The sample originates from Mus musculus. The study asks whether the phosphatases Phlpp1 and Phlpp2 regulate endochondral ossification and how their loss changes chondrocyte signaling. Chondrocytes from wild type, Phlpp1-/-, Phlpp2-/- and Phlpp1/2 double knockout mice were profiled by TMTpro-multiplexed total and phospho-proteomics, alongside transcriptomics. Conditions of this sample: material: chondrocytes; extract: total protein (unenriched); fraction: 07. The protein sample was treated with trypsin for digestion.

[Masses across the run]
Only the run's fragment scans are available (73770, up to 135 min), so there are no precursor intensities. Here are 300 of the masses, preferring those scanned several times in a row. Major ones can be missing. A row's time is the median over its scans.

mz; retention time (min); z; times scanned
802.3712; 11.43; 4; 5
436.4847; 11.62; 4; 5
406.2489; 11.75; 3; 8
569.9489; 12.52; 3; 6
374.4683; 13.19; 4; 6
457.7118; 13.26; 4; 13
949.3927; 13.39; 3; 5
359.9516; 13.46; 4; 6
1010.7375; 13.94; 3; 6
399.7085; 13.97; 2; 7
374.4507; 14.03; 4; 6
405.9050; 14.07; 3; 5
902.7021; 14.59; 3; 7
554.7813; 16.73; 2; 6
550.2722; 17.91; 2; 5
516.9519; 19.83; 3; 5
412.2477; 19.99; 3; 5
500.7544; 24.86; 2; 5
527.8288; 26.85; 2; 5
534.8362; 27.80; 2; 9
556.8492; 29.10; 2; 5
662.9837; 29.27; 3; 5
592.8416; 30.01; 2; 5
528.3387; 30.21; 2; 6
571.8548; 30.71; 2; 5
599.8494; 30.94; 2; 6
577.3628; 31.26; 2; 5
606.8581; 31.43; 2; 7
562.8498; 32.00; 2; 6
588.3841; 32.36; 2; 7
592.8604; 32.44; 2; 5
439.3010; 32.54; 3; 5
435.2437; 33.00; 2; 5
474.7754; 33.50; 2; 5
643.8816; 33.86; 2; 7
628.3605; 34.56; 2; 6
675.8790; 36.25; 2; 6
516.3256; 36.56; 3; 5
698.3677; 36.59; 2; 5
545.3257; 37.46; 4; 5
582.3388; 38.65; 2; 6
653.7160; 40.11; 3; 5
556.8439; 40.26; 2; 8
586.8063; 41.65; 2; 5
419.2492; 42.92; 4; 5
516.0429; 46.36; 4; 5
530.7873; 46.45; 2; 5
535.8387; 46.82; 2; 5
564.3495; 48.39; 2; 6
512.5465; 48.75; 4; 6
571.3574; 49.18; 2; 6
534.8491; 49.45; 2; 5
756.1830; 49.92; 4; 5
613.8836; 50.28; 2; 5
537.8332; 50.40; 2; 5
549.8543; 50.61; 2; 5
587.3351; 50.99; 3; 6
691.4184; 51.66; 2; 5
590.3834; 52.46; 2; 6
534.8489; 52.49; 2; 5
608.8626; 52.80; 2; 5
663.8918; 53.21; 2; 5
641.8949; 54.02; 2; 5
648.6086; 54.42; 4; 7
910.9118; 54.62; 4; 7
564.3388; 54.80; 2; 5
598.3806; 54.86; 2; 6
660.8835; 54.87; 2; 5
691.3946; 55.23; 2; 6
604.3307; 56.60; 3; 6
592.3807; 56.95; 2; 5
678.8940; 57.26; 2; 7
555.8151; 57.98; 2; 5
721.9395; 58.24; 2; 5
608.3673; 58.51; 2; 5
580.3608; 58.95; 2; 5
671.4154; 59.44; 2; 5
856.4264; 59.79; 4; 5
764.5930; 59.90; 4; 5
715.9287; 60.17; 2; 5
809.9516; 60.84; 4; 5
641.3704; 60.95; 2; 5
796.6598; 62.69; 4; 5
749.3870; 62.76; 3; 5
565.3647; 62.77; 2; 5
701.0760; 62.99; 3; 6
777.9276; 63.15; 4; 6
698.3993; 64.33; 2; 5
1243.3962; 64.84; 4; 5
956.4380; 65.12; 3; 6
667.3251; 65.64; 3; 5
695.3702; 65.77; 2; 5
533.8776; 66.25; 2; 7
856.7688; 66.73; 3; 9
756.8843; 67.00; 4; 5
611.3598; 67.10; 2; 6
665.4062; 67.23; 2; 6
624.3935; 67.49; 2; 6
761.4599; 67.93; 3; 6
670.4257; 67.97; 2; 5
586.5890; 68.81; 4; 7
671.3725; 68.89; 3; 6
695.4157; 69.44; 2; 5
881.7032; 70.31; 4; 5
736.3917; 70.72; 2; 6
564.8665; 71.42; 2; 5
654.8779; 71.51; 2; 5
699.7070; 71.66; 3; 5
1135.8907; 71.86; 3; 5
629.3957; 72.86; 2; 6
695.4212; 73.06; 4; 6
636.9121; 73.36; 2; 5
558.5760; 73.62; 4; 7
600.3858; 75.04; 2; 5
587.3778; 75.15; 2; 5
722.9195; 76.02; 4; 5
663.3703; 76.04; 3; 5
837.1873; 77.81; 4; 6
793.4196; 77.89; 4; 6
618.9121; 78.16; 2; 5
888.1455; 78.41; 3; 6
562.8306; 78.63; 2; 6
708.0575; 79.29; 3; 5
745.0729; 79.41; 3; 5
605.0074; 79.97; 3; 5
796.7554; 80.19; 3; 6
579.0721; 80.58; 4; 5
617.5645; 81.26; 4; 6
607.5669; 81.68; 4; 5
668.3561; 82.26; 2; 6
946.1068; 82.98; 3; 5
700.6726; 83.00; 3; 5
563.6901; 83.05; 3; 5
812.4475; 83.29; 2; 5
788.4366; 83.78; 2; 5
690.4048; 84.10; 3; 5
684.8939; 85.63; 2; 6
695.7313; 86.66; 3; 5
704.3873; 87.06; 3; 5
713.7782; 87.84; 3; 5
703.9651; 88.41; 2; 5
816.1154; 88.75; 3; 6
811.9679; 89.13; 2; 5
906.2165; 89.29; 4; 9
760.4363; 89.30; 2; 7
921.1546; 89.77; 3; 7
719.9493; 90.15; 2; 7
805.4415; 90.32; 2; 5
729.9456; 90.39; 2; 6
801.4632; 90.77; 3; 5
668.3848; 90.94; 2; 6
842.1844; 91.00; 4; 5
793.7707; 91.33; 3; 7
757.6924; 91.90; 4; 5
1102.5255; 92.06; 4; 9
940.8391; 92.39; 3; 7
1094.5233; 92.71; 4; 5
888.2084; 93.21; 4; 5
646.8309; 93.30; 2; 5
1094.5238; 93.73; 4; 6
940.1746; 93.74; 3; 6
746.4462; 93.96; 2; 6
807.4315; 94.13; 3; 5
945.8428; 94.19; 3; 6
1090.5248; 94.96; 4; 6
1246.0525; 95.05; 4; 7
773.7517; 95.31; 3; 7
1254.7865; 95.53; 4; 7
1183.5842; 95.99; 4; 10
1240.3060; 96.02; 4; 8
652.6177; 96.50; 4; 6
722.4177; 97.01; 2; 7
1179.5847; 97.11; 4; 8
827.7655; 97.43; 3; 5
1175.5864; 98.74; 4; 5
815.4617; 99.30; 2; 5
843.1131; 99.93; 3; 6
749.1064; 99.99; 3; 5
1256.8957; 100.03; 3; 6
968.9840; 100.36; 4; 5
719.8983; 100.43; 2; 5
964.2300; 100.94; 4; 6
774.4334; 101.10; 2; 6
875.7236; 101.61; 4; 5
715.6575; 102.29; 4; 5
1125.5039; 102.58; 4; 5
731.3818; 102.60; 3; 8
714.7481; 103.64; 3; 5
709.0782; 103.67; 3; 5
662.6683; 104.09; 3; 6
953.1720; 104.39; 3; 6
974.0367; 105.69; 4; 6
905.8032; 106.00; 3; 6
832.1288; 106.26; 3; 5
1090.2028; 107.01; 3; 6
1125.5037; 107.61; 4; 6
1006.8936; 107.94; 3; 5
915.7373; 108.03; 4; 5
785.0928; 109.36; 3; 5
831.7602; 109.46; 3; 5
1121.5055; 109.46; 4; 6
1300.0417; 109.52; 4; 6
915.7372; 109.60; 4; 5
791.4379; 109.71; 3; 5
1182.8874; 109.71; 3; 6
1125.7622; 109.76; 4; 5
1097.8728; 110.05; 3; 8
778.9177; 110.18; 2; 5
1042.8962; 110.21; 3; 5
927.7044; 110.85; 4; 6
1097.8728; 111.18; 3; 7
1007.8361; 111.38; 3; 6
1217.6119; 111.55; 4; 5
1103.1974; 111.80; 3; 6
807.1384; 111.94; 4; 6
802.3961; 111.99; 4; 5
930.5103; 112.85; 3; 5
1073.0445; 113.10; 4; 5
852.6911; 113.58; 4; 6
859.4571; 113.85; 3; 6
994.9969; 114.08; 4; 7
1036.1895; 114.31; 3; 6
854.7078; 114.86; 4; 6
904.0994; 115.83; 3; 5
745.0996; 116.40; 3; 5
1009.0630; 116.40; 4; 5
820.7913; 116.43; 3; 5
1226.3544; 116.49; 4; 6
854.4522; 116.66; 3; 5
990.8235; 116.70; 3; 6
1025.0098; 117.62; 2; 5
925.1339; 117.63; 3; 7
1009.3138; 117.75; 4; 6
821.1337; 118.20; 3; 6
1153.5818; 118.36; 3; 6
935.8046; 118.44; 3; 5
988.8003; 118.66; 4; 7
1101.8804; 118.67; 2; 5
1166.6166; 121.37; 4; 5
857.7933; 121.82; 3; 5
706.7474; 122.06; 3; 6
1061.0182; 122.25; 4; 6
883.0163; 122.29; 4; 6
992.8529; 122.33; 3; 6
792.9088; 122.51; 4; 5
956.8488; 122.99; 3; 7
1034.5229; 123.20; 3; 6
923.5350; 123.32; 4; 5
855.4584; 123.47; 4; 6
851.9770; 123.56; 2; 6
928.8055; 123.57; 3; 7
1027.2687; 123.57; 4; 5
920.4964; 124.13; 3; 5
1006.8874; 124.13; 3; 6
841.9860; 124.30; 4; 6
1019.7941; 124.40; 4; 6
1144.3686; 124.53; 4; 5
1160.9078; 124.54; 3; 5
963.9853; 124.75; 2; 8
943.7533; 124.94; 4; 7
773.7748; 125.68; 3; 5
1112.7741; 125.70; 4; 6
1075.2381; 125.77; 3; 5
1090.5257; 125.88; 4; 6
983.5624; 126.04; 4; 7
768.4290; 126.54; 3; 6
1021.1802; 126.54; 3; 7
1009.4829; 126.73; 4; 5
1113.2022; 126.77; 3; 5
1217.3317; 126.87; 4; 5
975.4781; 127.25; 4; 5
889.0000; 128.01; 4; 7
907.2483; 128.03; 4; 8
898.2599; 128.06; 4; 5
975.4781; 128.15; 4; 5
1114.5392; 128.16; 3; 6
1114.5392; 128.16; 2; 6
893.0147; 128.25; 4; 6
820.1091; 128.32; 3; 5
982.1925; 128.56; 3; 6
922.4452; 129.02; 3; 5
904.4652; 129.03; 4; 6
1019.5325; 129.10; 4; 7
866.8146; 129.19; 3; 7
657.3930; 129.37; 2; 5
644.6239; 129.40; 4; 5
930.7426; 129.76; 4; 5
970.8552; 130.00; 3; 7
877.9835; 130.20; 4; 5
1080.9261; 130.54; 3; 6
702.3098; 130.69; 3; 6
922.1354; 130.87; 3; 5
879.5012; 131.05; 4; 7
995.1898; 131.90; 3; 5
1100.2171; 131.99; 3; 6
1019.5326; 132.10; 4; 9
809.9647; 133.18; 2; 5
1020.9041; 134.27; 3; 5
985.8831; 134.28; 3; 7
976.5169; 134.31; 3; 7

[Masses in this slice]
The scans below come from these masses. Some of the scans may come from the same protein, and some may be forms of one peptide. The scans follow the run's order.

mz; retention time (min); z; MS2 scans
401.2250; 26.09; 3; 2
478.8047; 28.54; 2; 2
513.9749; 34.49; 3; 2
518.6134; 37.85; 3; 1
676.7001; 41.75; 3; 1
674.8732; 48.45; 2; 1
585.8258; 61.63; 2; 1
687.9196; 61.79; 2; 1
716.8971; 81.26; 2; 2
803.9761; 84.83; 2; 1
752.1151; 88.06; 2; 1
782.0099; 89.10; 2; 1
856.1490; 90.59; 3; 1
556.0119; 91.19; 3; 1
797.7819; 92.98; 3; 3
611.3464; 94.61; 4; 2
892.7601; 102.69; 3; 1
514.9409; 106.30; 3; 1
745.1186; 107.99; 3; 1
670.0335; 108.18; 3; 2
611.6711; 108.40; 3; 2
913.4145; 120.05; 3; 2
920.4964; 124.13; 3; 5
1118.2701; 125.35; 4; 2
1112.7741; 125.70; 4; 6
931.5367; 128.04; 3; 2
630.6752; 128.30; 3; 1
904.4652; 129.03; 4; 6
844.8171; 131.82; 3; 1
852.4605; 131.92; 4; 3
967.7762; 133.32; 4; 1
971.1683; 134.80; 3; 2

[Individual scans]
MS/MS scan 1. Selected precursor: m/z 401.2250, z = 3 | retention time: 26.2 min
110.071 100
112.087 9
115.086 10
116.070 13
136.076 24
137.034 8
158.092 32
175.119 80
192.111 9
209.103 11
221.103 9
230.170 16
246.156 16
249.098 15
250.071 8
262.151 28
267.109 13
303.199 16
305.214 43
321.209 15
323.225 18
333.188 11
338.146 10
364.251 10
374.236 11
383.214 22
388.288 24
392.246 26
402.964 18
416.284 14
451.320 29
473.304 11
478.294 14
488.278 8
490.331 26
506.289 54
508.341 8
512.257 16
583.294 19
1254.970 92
Sequence: (+304.21)-SNLAEHAR
P(correct): 0.99
Could also be: none in contention
Annotated peaks: 175.119 -> y1, 246.156 -> y2, 383.214 -> y3, 192.111 -> y3++, 512.257 -> y4, 583.294 -> y5, 392.246 -> b1, 506.289 -> b2, 158.092 -> y1-NH3, 488.278 -> b2-H2O, 364.251 -> a1, 478.294 -> a2, 209.103 -> internal HA, 249.098 -> internal EH-H2O, 267.109 -> internal EH, 338.146 -> internal AEH, 110.071 -> imm. H, 112.087 -> imm. R-NH3, 305.214 -> cleaved tag

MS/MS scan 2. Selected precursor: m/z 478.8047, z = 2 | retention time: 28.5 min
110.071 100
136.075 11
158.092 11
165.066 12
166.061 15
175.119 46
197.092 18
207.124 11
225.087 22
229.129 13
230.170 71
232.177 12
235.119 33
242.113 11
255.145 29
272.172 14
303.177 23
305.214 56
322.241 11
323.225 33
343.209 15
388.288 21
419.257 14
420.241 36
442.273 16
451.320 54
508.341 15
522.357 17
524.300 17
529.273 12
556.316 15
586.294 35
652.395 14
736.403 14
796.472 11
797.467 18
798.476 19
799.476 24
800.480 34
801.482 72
Sequence: unknown

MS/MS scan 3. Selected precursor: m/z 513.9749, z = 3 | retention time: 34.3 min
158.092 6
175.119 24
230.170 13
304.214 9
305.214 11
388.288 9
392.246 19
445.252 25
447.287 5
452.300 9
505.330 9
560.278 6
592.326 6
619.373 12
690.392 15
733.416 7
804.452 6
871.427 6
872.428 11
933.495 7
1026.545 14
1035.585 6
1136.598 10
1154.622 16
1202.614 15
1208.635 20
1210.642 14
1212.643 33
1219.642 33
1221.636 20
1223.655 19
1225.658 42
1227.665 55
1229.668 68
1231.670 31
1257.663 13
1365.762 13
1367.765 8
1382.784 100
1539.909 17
Sequence: (+304.21)-SINNAEK(+304.21)R
P(correct): 0.90
Could also be: none in contention
Annotated peaks: 175.119 -> y1, 304.214 -> y2++, 1035.585 -> y6, 392.246 -> b1, 505.330 -> b2, 619.373 -> b3, 733.416 -> b4, 804.452 -> b5, 933.495 -> b6, 158.092 -> y1-NH3, 1539.909 -> prec, 305.214 -> cleaved tag

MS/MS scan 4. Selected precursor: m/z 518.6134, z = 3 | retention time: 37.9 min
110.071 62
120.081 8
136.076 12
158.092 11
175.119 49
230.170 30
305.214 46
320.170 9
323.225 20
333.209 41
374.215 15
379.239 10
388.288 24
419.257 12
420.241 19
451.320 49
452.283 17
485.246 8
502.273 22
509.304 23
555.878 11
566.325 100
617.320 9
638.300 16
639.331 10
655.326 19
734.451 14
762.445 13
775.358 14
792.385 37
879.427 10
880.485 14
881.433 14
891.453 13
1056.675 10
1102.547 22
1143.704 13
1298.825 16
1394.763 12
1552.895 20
Sequence: (+304.21)-FGGPVHH(+15.99)QAQR
P(correct): 0.55
Could also be: (+304.21)-FGGPVH(+15.99)HQAQR (prob. 0.35)
Positional isomers that this scan does not fully resolve.
Annotated peaks (first sequence): 175.119 -> y1, 374.215 -> y3, 502.273 -> y4, 655.326 -> y5, 792.385 -> y6, 891.453 -> y7, 1102.547 -> y10, 452.283 -> b1, 509.304 -> b2, 566.325 -> b3, 762.445 -> b5, 158.092 -> y1-NH3, 485.246 -> y4-NH3, 638.300 -> y5-NH3, 775.358 -> y6-NH3, 617.320 -> b9-H2O++, 734.451 -> a5, 110.071 -> imm. H, 120.081 -> imm. F, 305.214 -> cleaved tag

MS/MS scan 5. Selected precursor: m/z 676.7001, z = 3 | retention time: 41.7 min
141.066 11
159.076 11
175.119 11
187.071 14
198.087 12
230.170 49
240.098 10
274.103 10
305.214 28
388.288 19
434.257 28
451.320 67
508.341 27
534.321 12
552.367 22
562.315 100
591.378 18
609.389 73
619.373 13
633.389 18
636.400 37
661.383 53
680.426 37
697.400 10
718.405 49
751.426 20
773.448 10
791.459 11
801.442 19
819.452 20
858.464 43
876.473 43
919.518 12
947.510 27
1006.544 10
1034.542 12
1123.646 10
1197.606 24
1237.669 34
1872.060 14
Sequence: (+304.21)-EQVGTGASGEQAGTK(+304.21)
P(correct): 0.99
Could also be: none in contention
Annotated peaks: 451.320 -> y1, 552.367 -> y2, 609.389 -> y3, 680.426 -> y4, 434.257 -> b1, 562.315 -> b2, 661.383 -> b3, 718.405 -> b4, 819.452 -> b5, 876.473 -> b6, 947.510 -> b7, 1034.542 -> b8, 591.378 -> y3-H2O, 791.459 -> y5-NH3, 919.518 -> y6-H2O, 801.442 -> b5-H2O, 858.464 -> b6-H2O, 534.321 -> a2, 633.389 -> a3, 1006.544 -> a8, 141.066 -> internal GT-H2O, 159.076 -> internal GT, 187.071 -> internal GE, 274.103 -> internal SGE, 305.214 -> cleaved tag

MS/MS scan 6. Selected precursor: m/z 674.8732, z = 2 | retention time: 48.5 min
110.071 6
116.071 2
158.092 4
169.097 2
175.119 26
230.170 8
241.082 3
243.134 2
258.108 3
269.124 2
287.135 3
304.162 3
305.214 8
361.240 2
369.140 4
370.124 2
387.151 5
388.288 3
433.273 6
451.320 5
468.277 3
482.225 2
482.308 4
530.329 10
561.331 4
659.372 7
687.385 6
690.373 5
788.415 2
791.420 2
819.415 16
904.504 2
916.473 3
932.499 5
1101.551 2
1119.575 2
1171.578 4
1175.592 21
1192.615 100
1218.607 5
Sequence: (+304.21)-QQEELIER
P(correct): 0.50
Could also be: (+304.21)-QQEELLER (prob. 0.50)
Leucine and isoleucine cannot be told apart here.
Annotated peaks (first sequence): 175.119 -> y1, 304.162 -> y2, 530.329 -> y4, 659.372 -> y5, 788.415 -> y6, 916.473 -> y7, 433.273 -> b1, 561.331 -> b2, 690.373 -> b3, 819.415 -> b4, 932.499 -> b5, 158.092 -> y1-NH3, 287.135 -> y2-NH3, 791.420 -> a4, 904.504 -> a5, 369.140 -> internal QEE-H2O, 387.151 -> internal QEE, 305.214 -> cleaved tag

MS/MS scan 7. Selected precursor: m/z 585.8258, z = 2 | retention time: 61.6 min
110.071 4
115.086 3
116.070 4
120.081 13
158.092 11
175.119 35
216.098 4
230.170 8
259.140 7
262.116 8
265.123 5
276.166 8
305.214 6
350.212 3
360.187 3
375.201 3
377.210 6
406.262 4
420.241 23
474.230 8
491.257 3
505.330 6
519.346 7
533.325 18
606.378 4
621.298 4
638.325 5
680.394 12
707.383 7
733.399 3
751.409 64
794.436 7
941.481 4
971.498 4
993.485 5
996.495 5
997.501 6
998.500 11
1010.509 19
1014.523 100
Sequence: (+304.21)-DIFNTTR
P(correct): 0.99
Could also be: none in contention
Annotated peaks: 175.119 -> y1, 276.166 -> y2, 377.210 -> y3, 491.257 -> y4, 638.325 -> y5, 751.409 -> y6, 420.241 -> b1, 533.325 -> b2, 680.394 -> b3, 794.436 -> b4, 158.092 -> y1-NH3, 259.140 -> y2-NH3, 360.187 -> y3-NH3, 474.230 -> y4-NH3, 621.298 -> y5-NH3, 733.399 -> y6-H2O, 505.330 -> a2, 216.098 -> internal NT, 262.116 -> internal FN, 375.201 -> internal IFN, 120.081 -> imm. F, 305.214 -> cleaved tag

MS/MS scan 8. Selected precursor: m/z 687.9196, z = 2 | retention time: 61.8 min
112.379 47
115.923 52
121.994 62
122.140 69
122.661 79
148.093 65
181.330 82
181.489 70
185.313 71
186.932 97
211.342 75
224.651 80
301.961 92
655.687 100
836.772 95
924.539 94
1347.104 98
Sequence: no reliable match

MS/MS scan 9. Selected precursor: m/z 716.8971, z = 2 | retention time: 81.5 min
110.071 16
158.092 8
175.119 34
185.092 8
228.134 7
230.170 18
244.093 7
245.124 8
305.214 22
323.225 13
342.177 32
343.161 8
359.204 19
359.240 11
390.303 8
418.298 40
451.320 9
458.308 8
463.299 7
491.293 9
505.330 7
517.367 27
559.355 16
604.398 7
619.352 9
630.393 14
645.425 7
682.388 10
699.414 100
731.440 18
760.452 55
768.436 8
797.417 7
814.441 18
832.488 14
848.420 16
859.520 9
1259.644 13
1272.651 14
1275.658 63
Sequence: (+304.21)-WQN(+0.98)NLLPSR
P(correct): 0.98
Could also be: none in contention
Annotated peaks: 175.119 -> y1, 359.204 -> y3, 699.414 -> y6, 814.441 -> y7, 491.293 -> b1, 619.352 -> b2, 848.420 -> b4, 158.092 -> y1-NH3, 245.124 -> y2-NH3, 342.177 -> y3-NH3, 228.134 -> y4-NH3++, 682.388 -> y6-NH3, 797.417 -> y7-NH3, 463.299 -> a1, 343.161 -> internal N(+0.98)NL, 305.214 -> cleaved tag

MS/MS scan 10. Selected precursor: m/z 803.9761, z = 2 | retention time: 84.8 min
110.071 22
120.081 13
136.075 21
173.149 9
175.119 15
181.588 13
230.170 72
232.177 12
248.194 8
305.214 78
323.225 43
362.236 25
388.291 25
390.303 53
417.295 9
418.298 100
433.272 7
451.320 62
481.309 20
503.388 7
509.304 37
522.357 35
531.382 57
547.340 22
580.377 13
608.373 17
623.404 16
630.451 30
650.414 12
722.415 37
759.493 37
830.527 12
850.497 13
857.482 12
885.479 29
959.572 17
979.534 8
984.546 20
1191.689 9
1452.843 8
Sequence: (+304.21)-GFVNYVTAK(+304.21)
P(correct): 0.99
Could also be: none in contention
Annotated peaks: 451.320 -> y1, 522.357 -> y2, 623.404 -> y3, 362.236 -> b1, 509.304 -> b2, 608.373 -> b3, 722.415 -> b4, 885.479 -> b5, 984.546 -> b6, 481.309 -> a2, 580.377 -> a3, 857.482 -> a5, 120.081 -> imm. F, 136.075 -> imm. Y, 305.214 -> cleaved tag

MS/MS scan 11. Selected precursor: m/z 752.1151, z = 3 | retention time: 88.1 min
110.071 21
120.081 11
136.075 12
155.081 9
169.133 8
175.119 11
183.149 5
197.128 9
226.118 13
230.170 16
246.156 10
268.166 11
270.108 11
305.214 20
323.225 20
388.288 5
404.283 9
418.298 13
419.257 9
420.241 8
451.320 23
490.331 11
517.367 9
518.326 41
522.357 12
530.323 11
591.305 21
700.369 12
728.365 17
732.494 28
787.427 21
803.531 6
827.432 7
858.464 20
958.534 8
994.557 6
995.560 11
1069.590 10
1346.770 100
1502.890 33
Sequence: (+304.21)-GGVPGDAVPGAPVAAPLAK(+304.21) with an M+2 precursor
P(correct): 0.90
Could also be: none in contention
Annotated peaks: 451.320 -> y1, 522.357 -> y2, 732.494 -> y4, 803.531 -> y5, 419.257 -> b2, 518.326 -> b3, 787.427 -> b6, 858.464 -> b7, 490.331 -> a3, 226.118 -> internal PGA, 268.166 -> internal AVP, 270.108 -> internal PGD, 305.214 -> cleaved tag

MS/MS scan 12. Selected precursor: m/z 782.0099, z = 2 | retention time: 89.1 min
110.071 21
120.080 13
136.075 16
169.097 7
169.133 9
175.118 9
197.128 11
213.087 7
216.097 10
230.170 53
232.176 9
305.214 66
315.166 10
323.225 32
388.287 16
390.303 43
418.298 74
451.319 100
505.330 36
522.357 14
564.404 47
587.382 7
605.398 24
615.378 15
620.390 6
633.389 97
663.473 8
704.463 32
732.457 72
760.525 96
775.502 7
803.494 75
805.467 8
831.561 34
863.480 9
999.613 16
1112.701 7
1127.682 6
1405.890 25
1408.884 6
Sequence: (+304.21)-LSQVAPVLK(+304.21)
P(correct): 0.99
Could also be: none in contention
Annotated peaks: 451.319 -> y1, 564.404 -> y2, 663.473 -> y3, 760.525 -> y4, 831.561 -> y5, 418.298 -> b1, 505.330 -> b2, 633.389 -> b3, 732.457 -> b4, 803.494 -> b5, 999.613 -> b7, 1112.701 -> b8, 615.378 -> b3-H2O, 390.303 -> a1, 605.398 -> a3, 704.463 -> a4, 775.502 -> a5, 169.097 -> internal AP, 169.133 -> internal PV-CO, 197.128 -> internal PV, 216.097 -> internal SQ, 315.166 -> internal SQV, 305.214 -> cleaved tag

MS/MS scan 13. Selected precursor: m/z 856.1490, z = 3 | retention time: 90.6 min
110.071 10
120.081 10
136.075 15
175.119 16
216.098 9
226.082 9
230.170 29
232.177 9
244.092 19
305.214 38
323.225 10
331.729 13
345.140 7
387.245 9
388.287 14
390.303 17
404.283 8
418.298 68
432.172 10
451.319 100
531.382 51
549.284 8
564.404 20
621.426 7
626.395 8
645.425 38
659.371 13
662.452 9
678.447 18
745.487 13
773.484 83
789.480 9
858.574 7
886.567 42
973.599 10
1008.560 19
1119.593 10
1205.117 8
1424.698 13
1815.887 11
Sequence: (+304.21)-IINQISTNEIQSDQNLK(+304.21)
P(correct): 0.99
Could also be: none in contention
Annotated peaks: 451.319 -> y1, 564.404 -> y2, 678.447 -> y3, 1008.560 -> y6, 418.298 -> b1, 531.382 -> b2, 645.425 -> b3, 773.484 -> b4, 886.567 -> b5, 973.599 -> b6, 789.480 -> y4-NH3, 1119.593 -> y7-NH3, 390.303 -> a1, 745.487 -> a4, 858.574 -> a5, 216.098 -> internal TN, 226.082 -> internal NE-H2O, 244.092 -> internal NE, 345.140 -> internal TNE, 432.172 -> internal STNE, 305.214 -> cleaved tag

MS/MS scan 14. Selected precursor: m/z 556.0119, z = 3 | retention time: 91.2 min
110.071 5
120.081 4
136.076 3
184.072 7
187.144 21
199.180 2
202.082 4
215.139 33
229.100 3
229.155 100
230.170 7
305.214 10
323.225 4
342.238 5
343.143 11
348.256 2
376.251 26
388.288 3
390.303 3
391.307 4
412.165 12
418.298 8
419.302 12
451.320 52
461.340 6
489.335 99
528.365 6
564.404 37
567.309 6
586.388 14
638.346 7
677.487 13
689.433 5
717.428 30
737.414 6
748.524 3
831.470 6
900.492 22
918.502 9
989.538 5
Sequence: (+304.21)-AIPMNSALIK(+304.21)
P(correct): 0.99
Could also be: none in contention
Annotated peaks: 451.320 -> y1, 564.404 -> y2, 677.487 -> y3, 748.524 -> y4, 376.251 -> b1, 489.335 -> b2, 586.388 -> b3, 717.428 -> b4, 831.470 -> b5, 918.502 -> b6, 989.538 -> b7, 900.492 -> b6-H2O, 348.256 -> a1, 461.340 -> a2, 689.433 -> a4, 184.072 -> internal NS-H2O, 202.082 -> internal NS, 229.100 -> internal PM, 343.143 -> internal PMN, 305.214 -> cleaved tag

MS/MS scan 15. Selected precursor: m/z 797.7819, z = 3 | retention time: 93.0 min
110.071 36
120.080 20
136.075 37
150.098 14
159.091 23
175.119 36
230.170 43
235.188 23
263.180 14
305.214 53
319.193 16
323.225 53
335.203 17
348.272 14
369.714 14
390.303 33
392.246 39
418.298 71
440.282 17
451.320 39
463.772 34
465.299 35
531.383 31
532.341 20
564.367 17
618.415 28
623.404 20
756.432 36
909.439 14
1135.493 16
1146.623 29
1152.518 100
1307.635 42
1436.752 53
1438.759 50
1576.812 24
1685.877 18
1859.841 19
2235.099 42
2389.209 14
Compared with scan 10, this peptide measures about 784.39 Da heavier. Recurring here: that scan's y1 and y3. Moved by the same mass: that scan's b1 to 1146.623 (b9 here).
Sequence: (+304.21)-VAGHSLGYGFVNYVTAK(+304.21)
P(correct): 0.90
Could also be: none in contention
Annotated peaks: 451.320 -> y1, 623.404 -> y3, 532.341 -> b3, 335.203 -> b4++, 756.432 -> b5, 463.772 -> b7++, 1146.623 -> b9, 369.714 -> b5-H2O++, 110.071 -> imm. H, 120.080 -> imm. F, 136.075 -> imm. Y, 305.214 -> cleaved tag

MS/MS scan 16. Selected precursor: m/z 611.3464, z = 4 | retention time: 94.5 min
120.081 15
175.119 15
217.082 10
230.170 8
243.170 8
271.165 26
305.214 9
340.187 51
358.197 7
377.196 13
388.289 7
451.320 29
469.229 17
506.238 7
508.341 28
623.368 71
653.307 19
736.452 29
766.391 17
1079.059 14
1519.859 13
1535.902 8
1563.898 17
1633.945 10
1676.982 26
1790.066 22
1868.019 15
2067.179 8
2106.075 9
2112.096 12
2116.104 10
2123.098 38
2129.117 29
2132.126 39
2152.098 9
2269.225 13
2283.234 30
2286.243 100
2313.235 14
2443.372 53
Sequence: (+304.21)-DRPK(+304.21)EESLLLFEAMR
P(correct): 0.90
Could also be: none in contention
Annotated peaks: 175.119 -> y1, 377.196 -> y3, 506.238 -> y4, 653.307 -> y5, 766.391 -> y6, 1563.898 -> b8, 1676.982 -> b9, 1790.066 -> b10, 1535.902 -> a8, 120.081 -> imm. F, 305.214 -> cleaved tag

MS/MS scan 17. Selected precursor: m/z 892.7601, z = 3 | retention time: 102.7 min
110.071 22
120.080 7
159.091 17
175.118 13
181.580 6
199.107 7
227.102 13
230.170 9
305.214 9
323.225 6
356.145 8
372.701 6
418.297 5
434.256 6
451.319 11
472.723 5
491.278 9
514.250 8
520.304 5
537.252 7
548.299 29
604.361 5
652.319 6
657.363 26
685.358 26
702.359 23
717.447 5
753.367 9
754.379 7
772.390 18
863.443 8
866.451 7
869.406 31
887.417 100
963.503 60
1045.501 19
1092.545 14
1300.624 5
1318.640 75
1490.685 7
Sequence: (+304.21)-EGGHSDWLGDPEEPLTGFSWR
P(correct): 0.99
Could also be: none in contention
Annotated peaks: 175.118 -> y1, 652.319 -> y5, 753.367 -> y6, 866.451 -> y7, 963.503 -> y8, 1092.545 -> y9, 1318.640 -> y11, 1490.685 -> y13, 434.256 -> b1, 491.278 -> b2, 548.299 -> b3, 685.358 -> b4, 772.390 -> b5, 887.417 -> b6, 537.252 -> b7++, 1300.624 -> y11-H2O, 754.379 -> b5-H2O, 869.406 -> b6-H2O, 520.304 -> a3, 657.363 -> a4, 199.107 -> internal PE-CO, 227.102 -> internal PE, 356.145 -> internal PEE, 110.071 -> imm. H, 120.080 -> imm. F, 159.091 -> imm. W, 305.214 -> cleaved tag

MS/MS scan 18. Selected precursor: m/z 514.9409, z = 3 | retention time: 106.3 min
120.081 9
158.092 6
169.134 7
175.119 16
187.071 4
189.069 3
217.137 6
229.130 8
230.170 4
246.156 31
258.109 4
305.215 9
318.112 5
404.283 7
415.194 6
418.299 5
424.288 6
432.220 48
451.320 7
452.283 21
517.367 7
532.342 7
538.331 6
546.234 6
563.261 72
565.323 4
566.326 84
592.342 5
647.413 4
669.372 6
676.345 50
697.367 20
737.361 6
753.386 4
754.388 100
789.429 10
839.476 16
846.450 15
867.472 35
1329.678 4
Sequence: (+304.21)-FNMGLLMGEAR
P(correct): 0.99
Could also be: none in contention
Annotated peaks: 175.119 -> y1, 246.156 -> y2, 432.220 -> y4, 563.261 -> y5, 676.345 -> y6, 789.429 -> y7, 846.450 -> y8, 452.283 -> b1, 566.326 -> b2, 697.367 -> b3, 754.388 -> b4, 867.472 -> b5, 158.092 -> y1-NH3, 229.130 -> y2-NH3, 415.194 -> y4-NH3, 546.234 -> y5-NH3, 737.361 -> b4-NH3, 424.288 -> a1, 538.331 -> a2, 669.372 -> a3, 839.476 -> a5, 187.071 -> internal GE, 189.069 -> internal MG, 258.109 -> internal GEA, 318.112 -> internal MGE, 120.081 -> imm. F, 305.215 -> cleaved tag

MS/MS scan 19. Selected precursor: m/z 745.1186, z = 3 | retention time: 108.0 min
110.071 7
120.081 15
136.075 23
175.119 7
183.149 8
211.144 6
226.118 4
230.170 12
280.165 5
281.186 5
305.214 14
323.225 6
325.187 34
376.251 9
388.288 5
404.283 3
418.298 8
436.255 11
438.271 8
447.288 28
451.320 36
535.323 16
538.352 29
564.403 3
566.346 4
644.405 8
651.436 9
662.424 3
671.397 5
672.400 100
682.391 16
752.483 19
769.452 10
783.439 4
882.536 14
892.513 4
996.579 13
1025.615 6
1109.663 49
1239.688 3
Sequence: (+304.21)-AAPQPLNLVSSVTLSK(+304.21)
P(correct): 0.99
Could also be: none in contention
Annotated peaks: 451.320 -> y1, 538.352 -> y2, 651.436 -> y3, 752.483 -> y4, 1025.615 -> y7, 376.251 -> b1, 447.288 -> b2, 672.400 -> b4, 769.452 -> b5, 882.536 -> b6, 996.579 -> b7, 1109.663 -> b8, 644.405 -> a4, 183.149 -> internal PL-CO, 211.144 -> internal PL, 226.118 -> internal PQ, 325.187 -> internal PLN, 436.255 -> internal PQPL, 438.271 -> internal PLNL, 305.214 -> cleaved tag

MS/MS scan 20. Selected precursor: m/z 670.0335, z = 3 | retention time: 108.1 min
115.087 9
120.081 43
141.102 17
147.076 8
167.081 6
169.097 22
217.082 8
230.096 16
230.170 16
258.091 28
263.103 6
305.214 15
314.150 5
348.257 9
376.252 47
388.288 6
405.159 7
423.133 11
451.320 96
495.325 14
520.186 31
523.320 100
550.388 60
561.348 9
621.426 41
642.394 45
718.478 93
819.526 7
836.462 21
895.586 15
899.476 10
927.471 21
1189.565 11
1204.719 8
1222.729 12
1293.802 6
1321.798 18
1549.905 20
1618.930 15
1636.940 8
Sequence: (+304.21)-AFFPC(+57.02)FDTPAVK(+304.21)
P(correct): 0.99
Could also be: none in contention
Annotated peaks: 451.320 -> y1, 550.388 -> y2, 621.426 -> y3, 718.478 -> y4, 819.526 -> y5, 376.252 -> b1, 523.320 -> b2, 927.471 -> b5, 1189.565 -> b7, 348.257 -> a1, 495.325 -> a2, 642.394 -> a3, 899.476 -> a5, 141.102 -> internal PA-CO, 169.097 -> internal PA, 217.082 -> internal DT, 230.096 -> internal PC(+57.02)-CO, 258.091 -> internal PC(+57.02), 263.103 -> internal FD, 405.159 -> internal FPC(+57.02), 423.133 -> internal C(+57.02)FD, 520.186 -> internal PC(+57.02)FD, 120.081 -> imm. F, 305.214 -> cleaved tag

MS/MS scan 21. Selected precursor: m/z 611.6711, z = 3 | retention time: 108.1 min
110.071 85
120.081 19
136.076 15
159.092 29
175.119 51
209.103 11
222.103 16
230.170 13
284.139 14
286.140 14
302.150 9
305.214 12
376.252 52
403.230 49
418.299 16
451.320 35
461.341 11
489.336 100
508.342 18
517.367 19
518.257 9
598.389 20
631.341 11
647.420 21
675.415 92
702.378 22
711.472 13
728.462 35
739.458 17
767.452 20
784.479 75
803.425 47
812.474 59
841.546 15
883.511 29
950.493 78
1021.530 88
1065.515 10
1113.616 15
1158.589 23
Sequence: (+304.21)-AIWHAFTALDLDR
P(correct): 0.99
Could also be: none in contention
Annotated peaks: 175.119 -> y1, 403.230 -> y3, 518.257 -> y4, 631.341 -> y5, 702.378 -> y6, 803.425 -> y7, 950.493 -> y8, 1021.530 -> y9, 1158.589 -> y10, 376.252 -> b1, 489.336 -> b2, 675.415 -> b3, 812.474 -> b4, 883.511 -> b5, 1113.616 -> b7-H2O, 461.341 -> a2, 647.420 -> a3, 784.479 -> a4, 209.103 -> internal HA, 110.071 -> imm. H, 120.081 -> imm. F, 159.092 -> imm. W, 305.214 -> cleaved tag

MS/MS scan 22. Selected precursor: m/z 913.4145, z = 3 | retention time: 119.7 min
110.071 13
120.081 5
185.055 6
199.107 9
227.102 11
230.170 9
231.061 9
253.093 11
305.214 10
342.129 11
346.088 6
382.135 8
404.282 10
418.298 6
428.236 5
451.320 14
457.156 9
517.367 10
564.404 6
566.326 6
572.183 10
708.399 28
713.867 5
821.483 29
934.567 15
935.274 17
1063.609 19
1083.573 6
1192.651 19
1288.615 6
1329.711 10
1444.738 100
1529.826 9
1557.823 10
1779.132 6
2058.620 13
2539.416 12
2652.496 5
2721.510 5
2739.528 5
Sequence: (+304.21)-NFAALLEEHDIFVPEDDDDDD
P(correct): 0.99
Could also be: none in contention
Annotated peaks: 935.274 -> y8, 566.326 -> b2, 708.399 -> b4, 821.483 -> b5, 934.567 -> b6, 1063.609 -> b7, 1192.651 -> b8, 1329.711 -> b9, 1444.738 -> b10, 1557.823 -> b11, 231.061 -> y2-H2O, 346.088 -> y3-H2O, 713.867 -> b10-H2O++, 1529.826 -> a11, 199.107 -> internal PE-CO, 227.102 -> internal PE, 253.093 -> internal HD, 342.129 -> internal PED, 382.135 -> internal EHD, 457.156 -> internal PEDD, 572.183 -> internal PEDDD, 110.071 -> imm. H, 120.081 -> imm. F, 305.214 -> cleaved tag

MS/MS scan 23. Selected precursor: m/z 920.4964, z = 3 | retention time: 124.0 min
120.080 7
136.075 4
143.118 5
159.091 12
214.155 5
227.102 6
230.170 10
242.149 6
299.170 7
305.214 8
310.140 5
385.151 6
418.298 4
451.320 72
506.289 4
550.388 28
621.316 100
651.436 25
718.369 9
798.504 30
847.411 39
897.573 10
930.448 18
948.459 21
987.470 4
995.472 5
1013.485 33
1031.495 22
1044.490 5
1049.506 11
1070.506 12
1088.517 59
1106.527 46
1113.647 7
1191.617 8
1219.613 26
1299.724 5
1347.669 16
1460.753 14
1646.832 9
Sequence: (+304.21)-GGSDPETTGIQIWSEVFTVK(+304.21)
P(correct): 0.99
Could also be: none in contention
Annotated peaks: 451.320 -> y1, 550.388 -> y2, 651.436 -> y3, 798.504 -> y4, 897.573 -> y5, 1113.647 -> y7, 1299.724 -> y8, 506.289 -> b3, 621.316 -> b4, 718.369 -> b5, 847.411 -> b6, 948.459 -> b7, 1049.506 -> b8, 1106.527 -> b9, 1219.613 -> b10, 1347.669 -> b11, 1460.753 -> b12, 1646.832 -> b13, 930.448 -> b7-H2O, 1031.495 -> b8-H2O, 1088.517 -> b9-H2O, 1191.617 -> a10, 214.155 -> internal IQ-CO, 227.102 -> internal PE, 242.149 -> internal IQ, 299.170 -> internal GIQ, 120.080 -> imm. F, 159.091 -> imm. W, 305.214 -> cleaved tag

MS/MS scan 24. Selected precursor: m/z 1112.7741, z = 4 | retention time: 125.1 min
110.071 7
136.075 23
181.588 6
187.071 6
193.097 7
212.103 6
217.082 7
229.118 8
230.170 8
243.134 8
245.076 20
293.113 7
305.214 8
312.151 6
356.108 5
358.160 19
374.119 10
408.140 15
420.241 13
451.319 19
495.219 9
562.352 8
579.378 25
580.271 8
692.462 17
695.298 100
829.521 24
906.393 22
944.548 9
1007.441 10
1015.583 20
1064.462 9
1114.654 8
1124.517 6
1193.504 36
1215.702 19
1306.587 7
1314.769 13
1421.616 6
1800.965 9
Sequence: (+304.21)-DC(+57.02)DPNTGEIDEEGYEDEYVLEDLEVTVADHIQK(+304.21)
P(correct): 0.99
Could also be: none in contention
Annotated peaks: 451.319 -> y1, 579.378 -> y2, 692.462 -> y3, 829.521 -> y4, 944.548 -> y5, 1015.583 -> y6, 1114.654 -> y7, 1215.702 -> y8, 1314.769 -> y9, 1800.965 -> y13, 420.241 -> b1, 580.271 -> b2, 695.298 -> b3, 906.393 -> b5, 1007.441 -> b6, 1064.462 -> b7, 1193.504 -> b8, 1306.587 -> b9, 1421.616 -> b10, 562.352 -> y2-NH3, 187.071 -> internal GE, 212.103 -> internal PN, 217.082 -> internal DE-CO, 229.118 -> internal ID, 243.134 -> internal EI, 245.076 -> internal DE, 293.113 -> internal YE, 356.108 -> internal DEE-H2O, 358.160 -> internal EID, 374.119 -> internal DEE, 408.140 -> internal YED, 110.071 -> imm. H, 136.075 -> imm. Y, 305.214 -> cleaved tag

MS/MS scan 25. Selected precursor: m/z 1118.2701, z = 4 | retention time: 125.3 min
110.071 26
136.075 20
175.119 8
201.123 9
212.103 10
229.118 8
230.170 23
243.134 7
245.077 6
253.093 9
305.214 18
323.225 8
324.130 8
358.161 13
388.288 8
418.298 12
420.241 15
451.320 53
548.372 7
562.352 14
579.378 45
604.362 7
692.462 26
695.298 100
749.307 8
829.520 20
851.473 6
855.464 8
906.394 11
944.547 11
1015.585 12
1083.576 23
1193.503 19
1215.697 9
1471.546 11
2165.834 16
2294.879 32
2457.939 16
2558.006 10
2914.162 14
Sequence: (+304.21)-DC(+57.02)DPNTGEIDEEGYEDEYVLEDLEVTVADHIQK(+304.21) with a sodium ion in place of a proton (+21.982 Da); the site is not settled
P(correct): 0.40
Could also be: none in contention
Annotated peaks: 451.320 -> y1, 579.378 -> y2, 692.462 -> y3, 829.520 -> y4, 944.547 -> y5, 1015.585 -> y6, 1215.697 -> y8, 420.241 -> b1, 695.298 -> b3, 906.394 -> b5, 1193.503 -> b8, 2165.834 -> b16, 2294.879 -> b17, 2457.939 -> b18, 2914.162 -> b22, 562.352 -> y2-NH3, 201.123 -> internal VT, 212.103 -> internal PN, 229.118 -> internal ID, 243.134 -> internal EI, 245.077 -> internal ED, 253.093 -> internal DH, 324.130 -> internal ADH, 358.161 -> internal EID, 110.071 -> imm. H, 136.075 -> imm. Y, 305.214 -> cleaved tag

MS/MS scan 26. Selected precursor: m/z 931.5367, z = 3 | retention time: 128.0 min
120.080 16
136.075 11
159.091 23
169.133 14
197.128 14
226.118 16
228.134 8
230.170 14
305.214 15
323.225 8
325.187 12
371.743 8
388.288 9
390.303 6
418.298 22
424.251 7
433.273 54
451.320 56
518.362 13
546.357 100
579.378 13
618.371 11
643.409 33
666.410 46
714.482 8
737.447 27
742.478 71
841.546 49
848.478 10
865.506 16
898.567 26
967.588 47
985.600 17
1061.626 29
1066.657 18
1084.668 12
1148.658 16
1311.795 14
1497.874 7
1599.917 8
Sequence: (+304.21)-QIPVVGSVLNWFSPVQASQK(+304.21)
P(correct): 0.99
Could also be: none in contention
Annotated peaks: 451.320 -> y1, 579.378 -> y2, 666.410 -> y3, 737.447 -> y4, 865.506 -> y5, 1061.626 -> y7, 1148.658 -> y8, 433.273 -> b1, 546.357 -> b2, 643.409 -> b3, 742.478 -> b4, 841.546 -> b5, 898.567 -> b6, 985.600 -> b7, 1084.668 -> b8, 1311.795 -> b10, 1497.874 -> b11, 848.478 -> y5-NH3, 424.251 -> y5-H2O++, 967.588 -> b7-H2O, 1066.657 -> b8-H2O, 518.362 -> a2, 714.482 -> a4, 169.133 -> internal PV-CO, 197.128 -> internal PV, 228.134 -> internal LN, 325.187 -> internal PVQ, 120.080 -> imm. F, 159.091 -> imm. W, 305.214 -> cleaved tag

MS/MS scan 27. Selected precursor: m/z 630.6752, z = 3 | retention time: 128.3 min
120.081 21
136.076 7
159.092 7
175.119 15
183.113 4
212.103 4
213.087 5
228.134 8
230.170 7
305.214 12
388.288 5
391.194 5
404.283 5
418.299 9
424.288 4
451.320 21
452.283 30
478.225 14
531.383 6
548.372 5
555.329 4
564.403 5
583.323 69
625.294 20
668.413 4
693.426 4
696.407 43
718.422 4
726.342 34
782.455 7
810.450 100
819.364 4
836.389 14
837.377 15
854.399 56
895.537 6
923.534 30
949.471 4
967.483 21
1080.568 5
Sequence: (+304.21)-FMINLLQTFSSER
P(correct): 0.99
Could also be: none in contention
Annotated peaks: 175.119 -> y1, 391.194 -> y3, 478.225 -> y4, 625.294 -> y5, 726.342 -> y6, 854.399 -> y7, 967.483 -> y8, 1080.568 -> y9, 452.283 -> b1, 583.323 -> b2, 696.407 -> b3, 810.450 -> b4, 923.534 -> b5, 836.389 -> y7-H2O, 837.377 -> y7-NH3, 949.471 -> y8-H2O, 424.288 -> a1, 555.329 -> a2, 668.413 -> a3, 782.455 -> a4, 895.537 -> a5, 228.134 -> internal IN, 120.081 -> imm. F, 305.214 -> cleaved tag

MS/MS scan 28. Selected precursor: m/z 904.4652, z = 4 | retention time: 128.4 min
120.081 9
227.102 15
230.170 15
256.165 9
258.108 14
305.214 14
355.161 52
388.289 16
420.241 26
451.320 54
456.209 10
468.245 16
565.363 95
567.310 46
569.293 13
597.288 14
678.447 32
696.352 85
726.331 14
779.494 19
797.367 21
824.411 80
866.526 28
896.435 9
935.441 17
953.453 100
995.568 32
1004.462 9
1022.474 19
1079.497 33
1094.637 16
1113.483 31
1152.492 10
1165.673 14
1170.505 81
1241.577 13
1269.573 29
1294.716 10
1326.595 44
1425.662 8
Sequence: (+304.21)-DFEQEC(+57.02)GVGVVVTPEQIEEAVESTINK(+304.21)
P(correct): 0.99
Could also be: none in contention
Annotated peaks: 451.320 -> y1, 565.363 -> y2, 678.447 -> y3, 779.494 -> y4, 866.526 -> y5, 995.568 -> y6, 1094.637 -> y7, 1165.673 -> y8, 1294.716 -> y9, 420.241 -> b1, 567.310 -> b2, 696.352 -> b3, 824.411 -> b4, 953.453 -> b5, 1113.483 -> b6, 1170.505 -> b7, 1269.573 -> b8, 1326.595 -> b9, 1425.662 -> b10, 935.441 -> b5-H2O, 1152.492 -> b7-H2O, 1241.577 -> a8, 227.102 -> internal PE, 256.165 -> internal VGV, 258.108 -> internal EQ, 355.161 -> internal PEQ, 456.209 -> internal TPEQ, 468.245 -> internal PEQI, 597.288 -> internal PEQIE, 726.331 -> internal PEQIEE, 120.081 -> imm. F, 305.214 -> cleaved tag

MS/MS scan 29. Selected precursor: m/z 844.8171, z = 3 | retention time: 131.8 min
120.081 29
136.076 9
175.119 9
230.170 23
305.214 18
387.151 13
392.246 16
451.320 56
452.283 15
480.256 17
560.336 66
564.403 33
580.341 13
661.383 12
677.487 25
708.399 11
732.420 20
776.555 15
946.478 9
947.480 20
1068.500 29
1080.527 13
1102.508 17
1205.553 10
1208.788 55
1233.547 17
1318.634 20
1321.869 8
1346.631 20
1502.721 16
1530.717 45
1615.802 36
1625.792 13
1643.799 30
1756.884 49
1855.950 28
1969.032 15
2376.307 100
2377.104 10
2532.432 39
Sequence: (+304.21)-FGAQNEEMLPSILVLLK(+304.21), carrying a sodium ion in place of a proton (+21.982 Da) at an undetermined site
P(correct): 0.90
Could also be: none in contention
Annotated peaks: 451.320 -> y1, 564.403 -> y2, 677.487 -> y3, 776.555 -> y4, 452.283 -> b1, 580.341 -> b3, 708.399 -> b4, 1102.508 -> b7, 1233.547 -> b8, 1346.631 -> b9, 1530.717 -> b11, 1643.799 -> b12, 1756.884 -> b13, 1855.950 -> b14, 1969.032 -> b15, 1625.792 -> b12-H2O, 1205.553 -> a8, 1318.634 -> a9, 1502.721 -> a11, 1615.802 -> a12, 2532.432 -> prec, 120.081 -> imm. F, 305.214 -> cleaved tag

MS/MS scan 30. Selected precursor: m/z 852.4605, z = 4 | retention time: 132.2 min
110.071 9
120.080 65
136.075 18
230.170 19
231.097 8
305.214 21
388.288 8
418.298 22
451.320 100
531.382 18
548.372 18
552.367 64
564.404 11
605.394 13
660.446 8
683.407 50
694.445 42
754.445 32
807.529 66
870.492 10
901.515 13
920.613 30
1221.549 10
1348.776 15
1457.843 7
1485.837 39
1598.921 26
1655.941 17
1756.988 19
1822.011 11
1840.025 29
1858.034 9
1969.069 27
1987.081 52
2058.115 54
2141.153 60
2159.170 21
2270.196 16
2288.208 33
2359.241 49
Sequence: (+304.21)-ILYLINQGEHLGTTEATEAFFAMTK(+304.21)
P(correct): 0.99
Could also be: none in contention
Annotated peaks: 451.320 -> y1, 552.367 -> y2, 683.407 -> y3, 754.445 -> y4, 901.515 -> y5, 418.298 -> b1, 531.382 -> b2, 694.445 -> b3, 807.529 -> b4, 920.613 -> b5, 1348.776 -> b9, 1485.837 -> b10, 1598.921 -> b11, 1655.941 -> b12, 1756.988 -> b13, 1858.034 -> b14, 1987.081 -> b15, 2058.115 -> b16, 2159.170 -> b17, 2288.208 -> b18, 2359.241 -> b19, 870.492 -> b13-NH3++, 1840.025 -> b14-H2O, 1969.069 -> b15-H2O, 2141.153 -> b17-H2O, 2270.196 -> b18-H2O, 1457.843 -> a10, 231.097 -> internal TE, 110.071 -> imm. H, 120.080 -> imm. F, 136.075 -> imm. Y, 305.214 -> cleaved tag

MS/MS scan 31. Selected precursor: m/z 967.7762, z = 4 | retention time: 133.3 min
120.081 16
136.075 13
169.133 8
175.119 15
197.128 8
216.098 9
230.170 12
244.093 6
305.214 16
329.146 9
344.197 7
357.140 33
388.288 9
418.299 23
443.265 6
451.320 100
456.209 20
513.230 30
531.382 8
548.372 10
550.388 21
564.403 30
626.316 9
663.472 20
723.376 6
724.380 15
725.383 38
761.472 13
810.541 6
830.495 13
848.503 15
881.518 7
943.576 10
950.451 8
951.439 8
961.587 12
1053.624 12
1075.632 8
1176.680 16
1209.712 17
Sequence: (+304.21)-IITESLNTSQYTYEIAPVFVLMEEEVLK(+304.21)
P(correct): 0.90
Could also be: none in contention
Annotated peaks: 451.320 -> y1, 564.403 -> y2, 663.472 -> y3, 418.299 -> b1, 531.382 -> b2, 761.472 -> b4, 848.503 -> b5, 961.587 -> b6, 1075.632 -> b7, 1176.680 -> b8, 830.495 -> b5-H2O, 943.576 -> b6-H2O, 169.133 -> internal PV-CO, 197.128 -> internal PV, 216.098 -> internal NT, 344.197 -> internal PVF, 443.265 -> internal PVFV, 120.081 -> imm. F, 136.075 -> imm. Y, 305.214 -> cleaved tag

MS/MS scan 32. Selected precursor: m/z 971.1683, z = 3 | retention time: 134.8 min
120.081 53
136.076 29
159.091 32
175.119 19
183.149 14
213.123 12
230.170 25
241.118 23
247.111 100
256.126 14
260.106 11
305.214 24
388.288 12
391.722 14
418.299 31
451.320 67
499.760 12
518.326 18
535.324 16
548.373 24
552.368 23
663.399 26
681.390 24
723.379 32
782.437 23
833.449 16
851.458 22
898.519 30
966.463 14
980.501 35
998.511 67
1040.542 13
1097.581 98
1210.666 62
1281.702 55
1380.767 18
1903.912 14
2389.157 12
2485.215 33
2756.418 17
Sequence: (+304.21)-NVYTSEVLAVVMQQLMEQSPLPM
P(correct): 0.90
Could also be: none in contention
Annotated peaks: 247.111 -> y2, 518.326 -> b2, 681.390 -> b3, 782.437 -> b4, 998.511 -> b6, 1097.581 -> b7, 1210.666 -> b8, 1281.702 -> b9, 1380.767 -> b10, 851.458 -> b5-H2O, 980.501 -> b6-H2O, 260.106 -> internal MQ, 136.076 -> imm. Y, 305.214 -> cleaved tag

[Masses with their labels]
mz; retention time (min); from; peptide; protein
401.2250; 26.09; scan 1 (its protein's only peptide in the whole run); (+304.21)-SNLAEHAR; Znf771 (rests on one peptide)
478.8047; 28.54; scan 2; unknown; -
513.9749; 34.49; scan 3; (+304.21)-SINNAEK(+304.21)R; Rps15a
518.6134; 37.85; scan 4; (+304.21)-FGGPVHH(+15.99)QAQR (site uncertain); Elavl1
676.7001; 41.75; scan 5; (+304.21)-EQVGTGASGEQAGTK(+304.21); Piezo1
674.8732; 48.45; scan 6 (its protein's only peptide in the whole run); (+304.21)-QQEELIER (I or L uncertain); Galnt4 (or a close relative) (rests on one peptide)
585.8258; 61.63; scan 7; (+304.21)-DIFNTTR; Piezo1
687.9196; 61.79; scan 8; unknown; -
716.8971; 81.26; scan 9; (+304.21)-WQN(+0.98)NLLPSR; Rps15a
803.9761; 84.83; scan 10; (+304.21)-GFVNYVTAK(+304.21); Elavl1
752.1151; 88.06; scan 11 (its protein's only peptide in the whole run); (+304.21)-GGVPGDAVPGAPVAAPLAK(+304.21) with an M+2 precursor; Plk1 (rests on one peptide)
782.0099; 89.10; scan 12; (+304.21)-LSQVAPVLK(+304.21); Csad
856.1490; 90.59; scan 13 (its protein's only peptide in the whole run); (+304.21)-IINQISTNEIQSDQNLK(+304.21); Angptl2 (rests on one peptide)
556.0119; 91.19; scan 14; (+304.21)-AIPMNSALIK(+304.21); Piezo1
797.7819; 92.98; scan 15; (+304.21)-VAGHSLGYGFVNYVTAK(+304.21); Elavl1
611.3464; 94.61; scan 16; (+304.21)-DRPK(+304.21)EESLLLFEAMR; Qars1
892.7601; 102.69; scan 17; (+304.21)-EGGHSDWLGDPEEPLTGFSWR; Atl3
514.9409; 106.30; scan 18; (+304.21)-FNMGLLMGEAR; Qars1
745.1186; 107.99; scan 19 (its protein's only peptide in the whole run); (+304.21)-AAPQPLNLVSSVTLSK(+304.21); Foxp1 (rests on one peptide)
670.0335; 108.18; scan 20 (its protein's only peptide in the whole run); (+304.21)-AFFPC(+57.02)FDTPAVK(+304.21); Rnpep (rests on one peptide)
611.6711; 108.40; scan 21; (+304.21)-AIWHAFTALDLDR; Swap70
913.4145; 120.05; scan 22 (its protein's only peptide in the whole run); (+304.21)-NFAALLEEHDIFVPEDDDDDD; Smdt1 (rests on one peptide)
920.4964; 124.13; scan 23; (+304.21)-GGSDPETTGIQIWSEVFTVK(+304.21); Atl3
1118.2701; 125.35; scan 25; (+304.21)-DC(+57.02)DPNTGEIDEEGYEDEYVLEDLEVTVADHIQK(+304.21) with a sodium ion in place of a proton (+21.982 Da); the site is not settled (only a guess); Copg1, if the peptide is right
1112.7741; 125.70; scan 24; (+304.21)-DC(+57.02)DPNTGEIDEEGYEDEYVLEDLEVTVADHIQK(+304.21); Copg1
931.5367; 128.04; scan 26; (+304.21)-QIPVVGSVLNWFSPVQASQK(+304.21); Pdxdc1
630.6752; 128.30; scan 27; (+304.21)-FMINLLQTFSSER; Vac14
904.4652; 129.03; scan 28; (+304.21)-DFEQEC(+57.02)GVGVVVTPEQIEEAVESTINK(+304.21); Qars1
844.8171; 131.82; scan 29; (+304.21)-FGAQNEEMLPSILVLLK(+304.21) + a sodium ion in place of a proton (+21.982 Da) (site open); Copg1
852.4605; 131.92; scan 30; (+304.21)-ILYLINQGEHLGTTEATEAFFAMTK(+304.21); Copg1
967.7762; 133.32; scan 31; (+304.21)-IITESLNTSQYTYEIAPVFVLMEEEVLK(+304.21); Csad
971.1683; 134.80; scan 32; (+304.21)-NVYTSEVLAVVMQQLMEQSPLPM; Sympk

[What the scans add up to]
- Scans 3 and 9: 2 peptides of Small ribosomal subunit protein uS8 (Rps15a, P62245). These scans cover residues 13-20 and 89-97 of its 130 residues.
- Scans 4, 10 and 15: 3 peptides of ELAV-like protein 1 (Elavl1, P70372). These scans cover residues 56-72 and 207-217 of its 326 residues.
- Scans 5, 7 and 14: 3 peptides of Piezo-type mechanosensitive ion channel component 1 (Piezo1, E2JF22). These scans cover residues 114-120, 1069-1078 and 2408-2422 of its 2547 residues.
- Scans 12 and 31: 2 peptides of Cysteine sulfinic acid decarboxylase (Csad, Q9DBE0). These scans cover residues 106-133 and 434-442 of its 493 residues.
- Scans 16, 18 and 28: 3 peptides of Glutamine--tRNA ligase (Qars1, Q8BML9). These scans cover residues 106-132, 144-154 and 377-391 of its 775 residues.
- Scans 17 and 23: 2 peptides of Atlastin-3 (Atl3, Q91YH5). These scans cover residues 89-129 of its 541 residues.
- Scans 24, 29 and 30: 3 peptides of Coatomer subunit gamma-1 (Copg1, Q9QZE5). These scans cover residues 51-75, 498-514 and 734-766 of its 874 residues. Scan 25 may belong here too.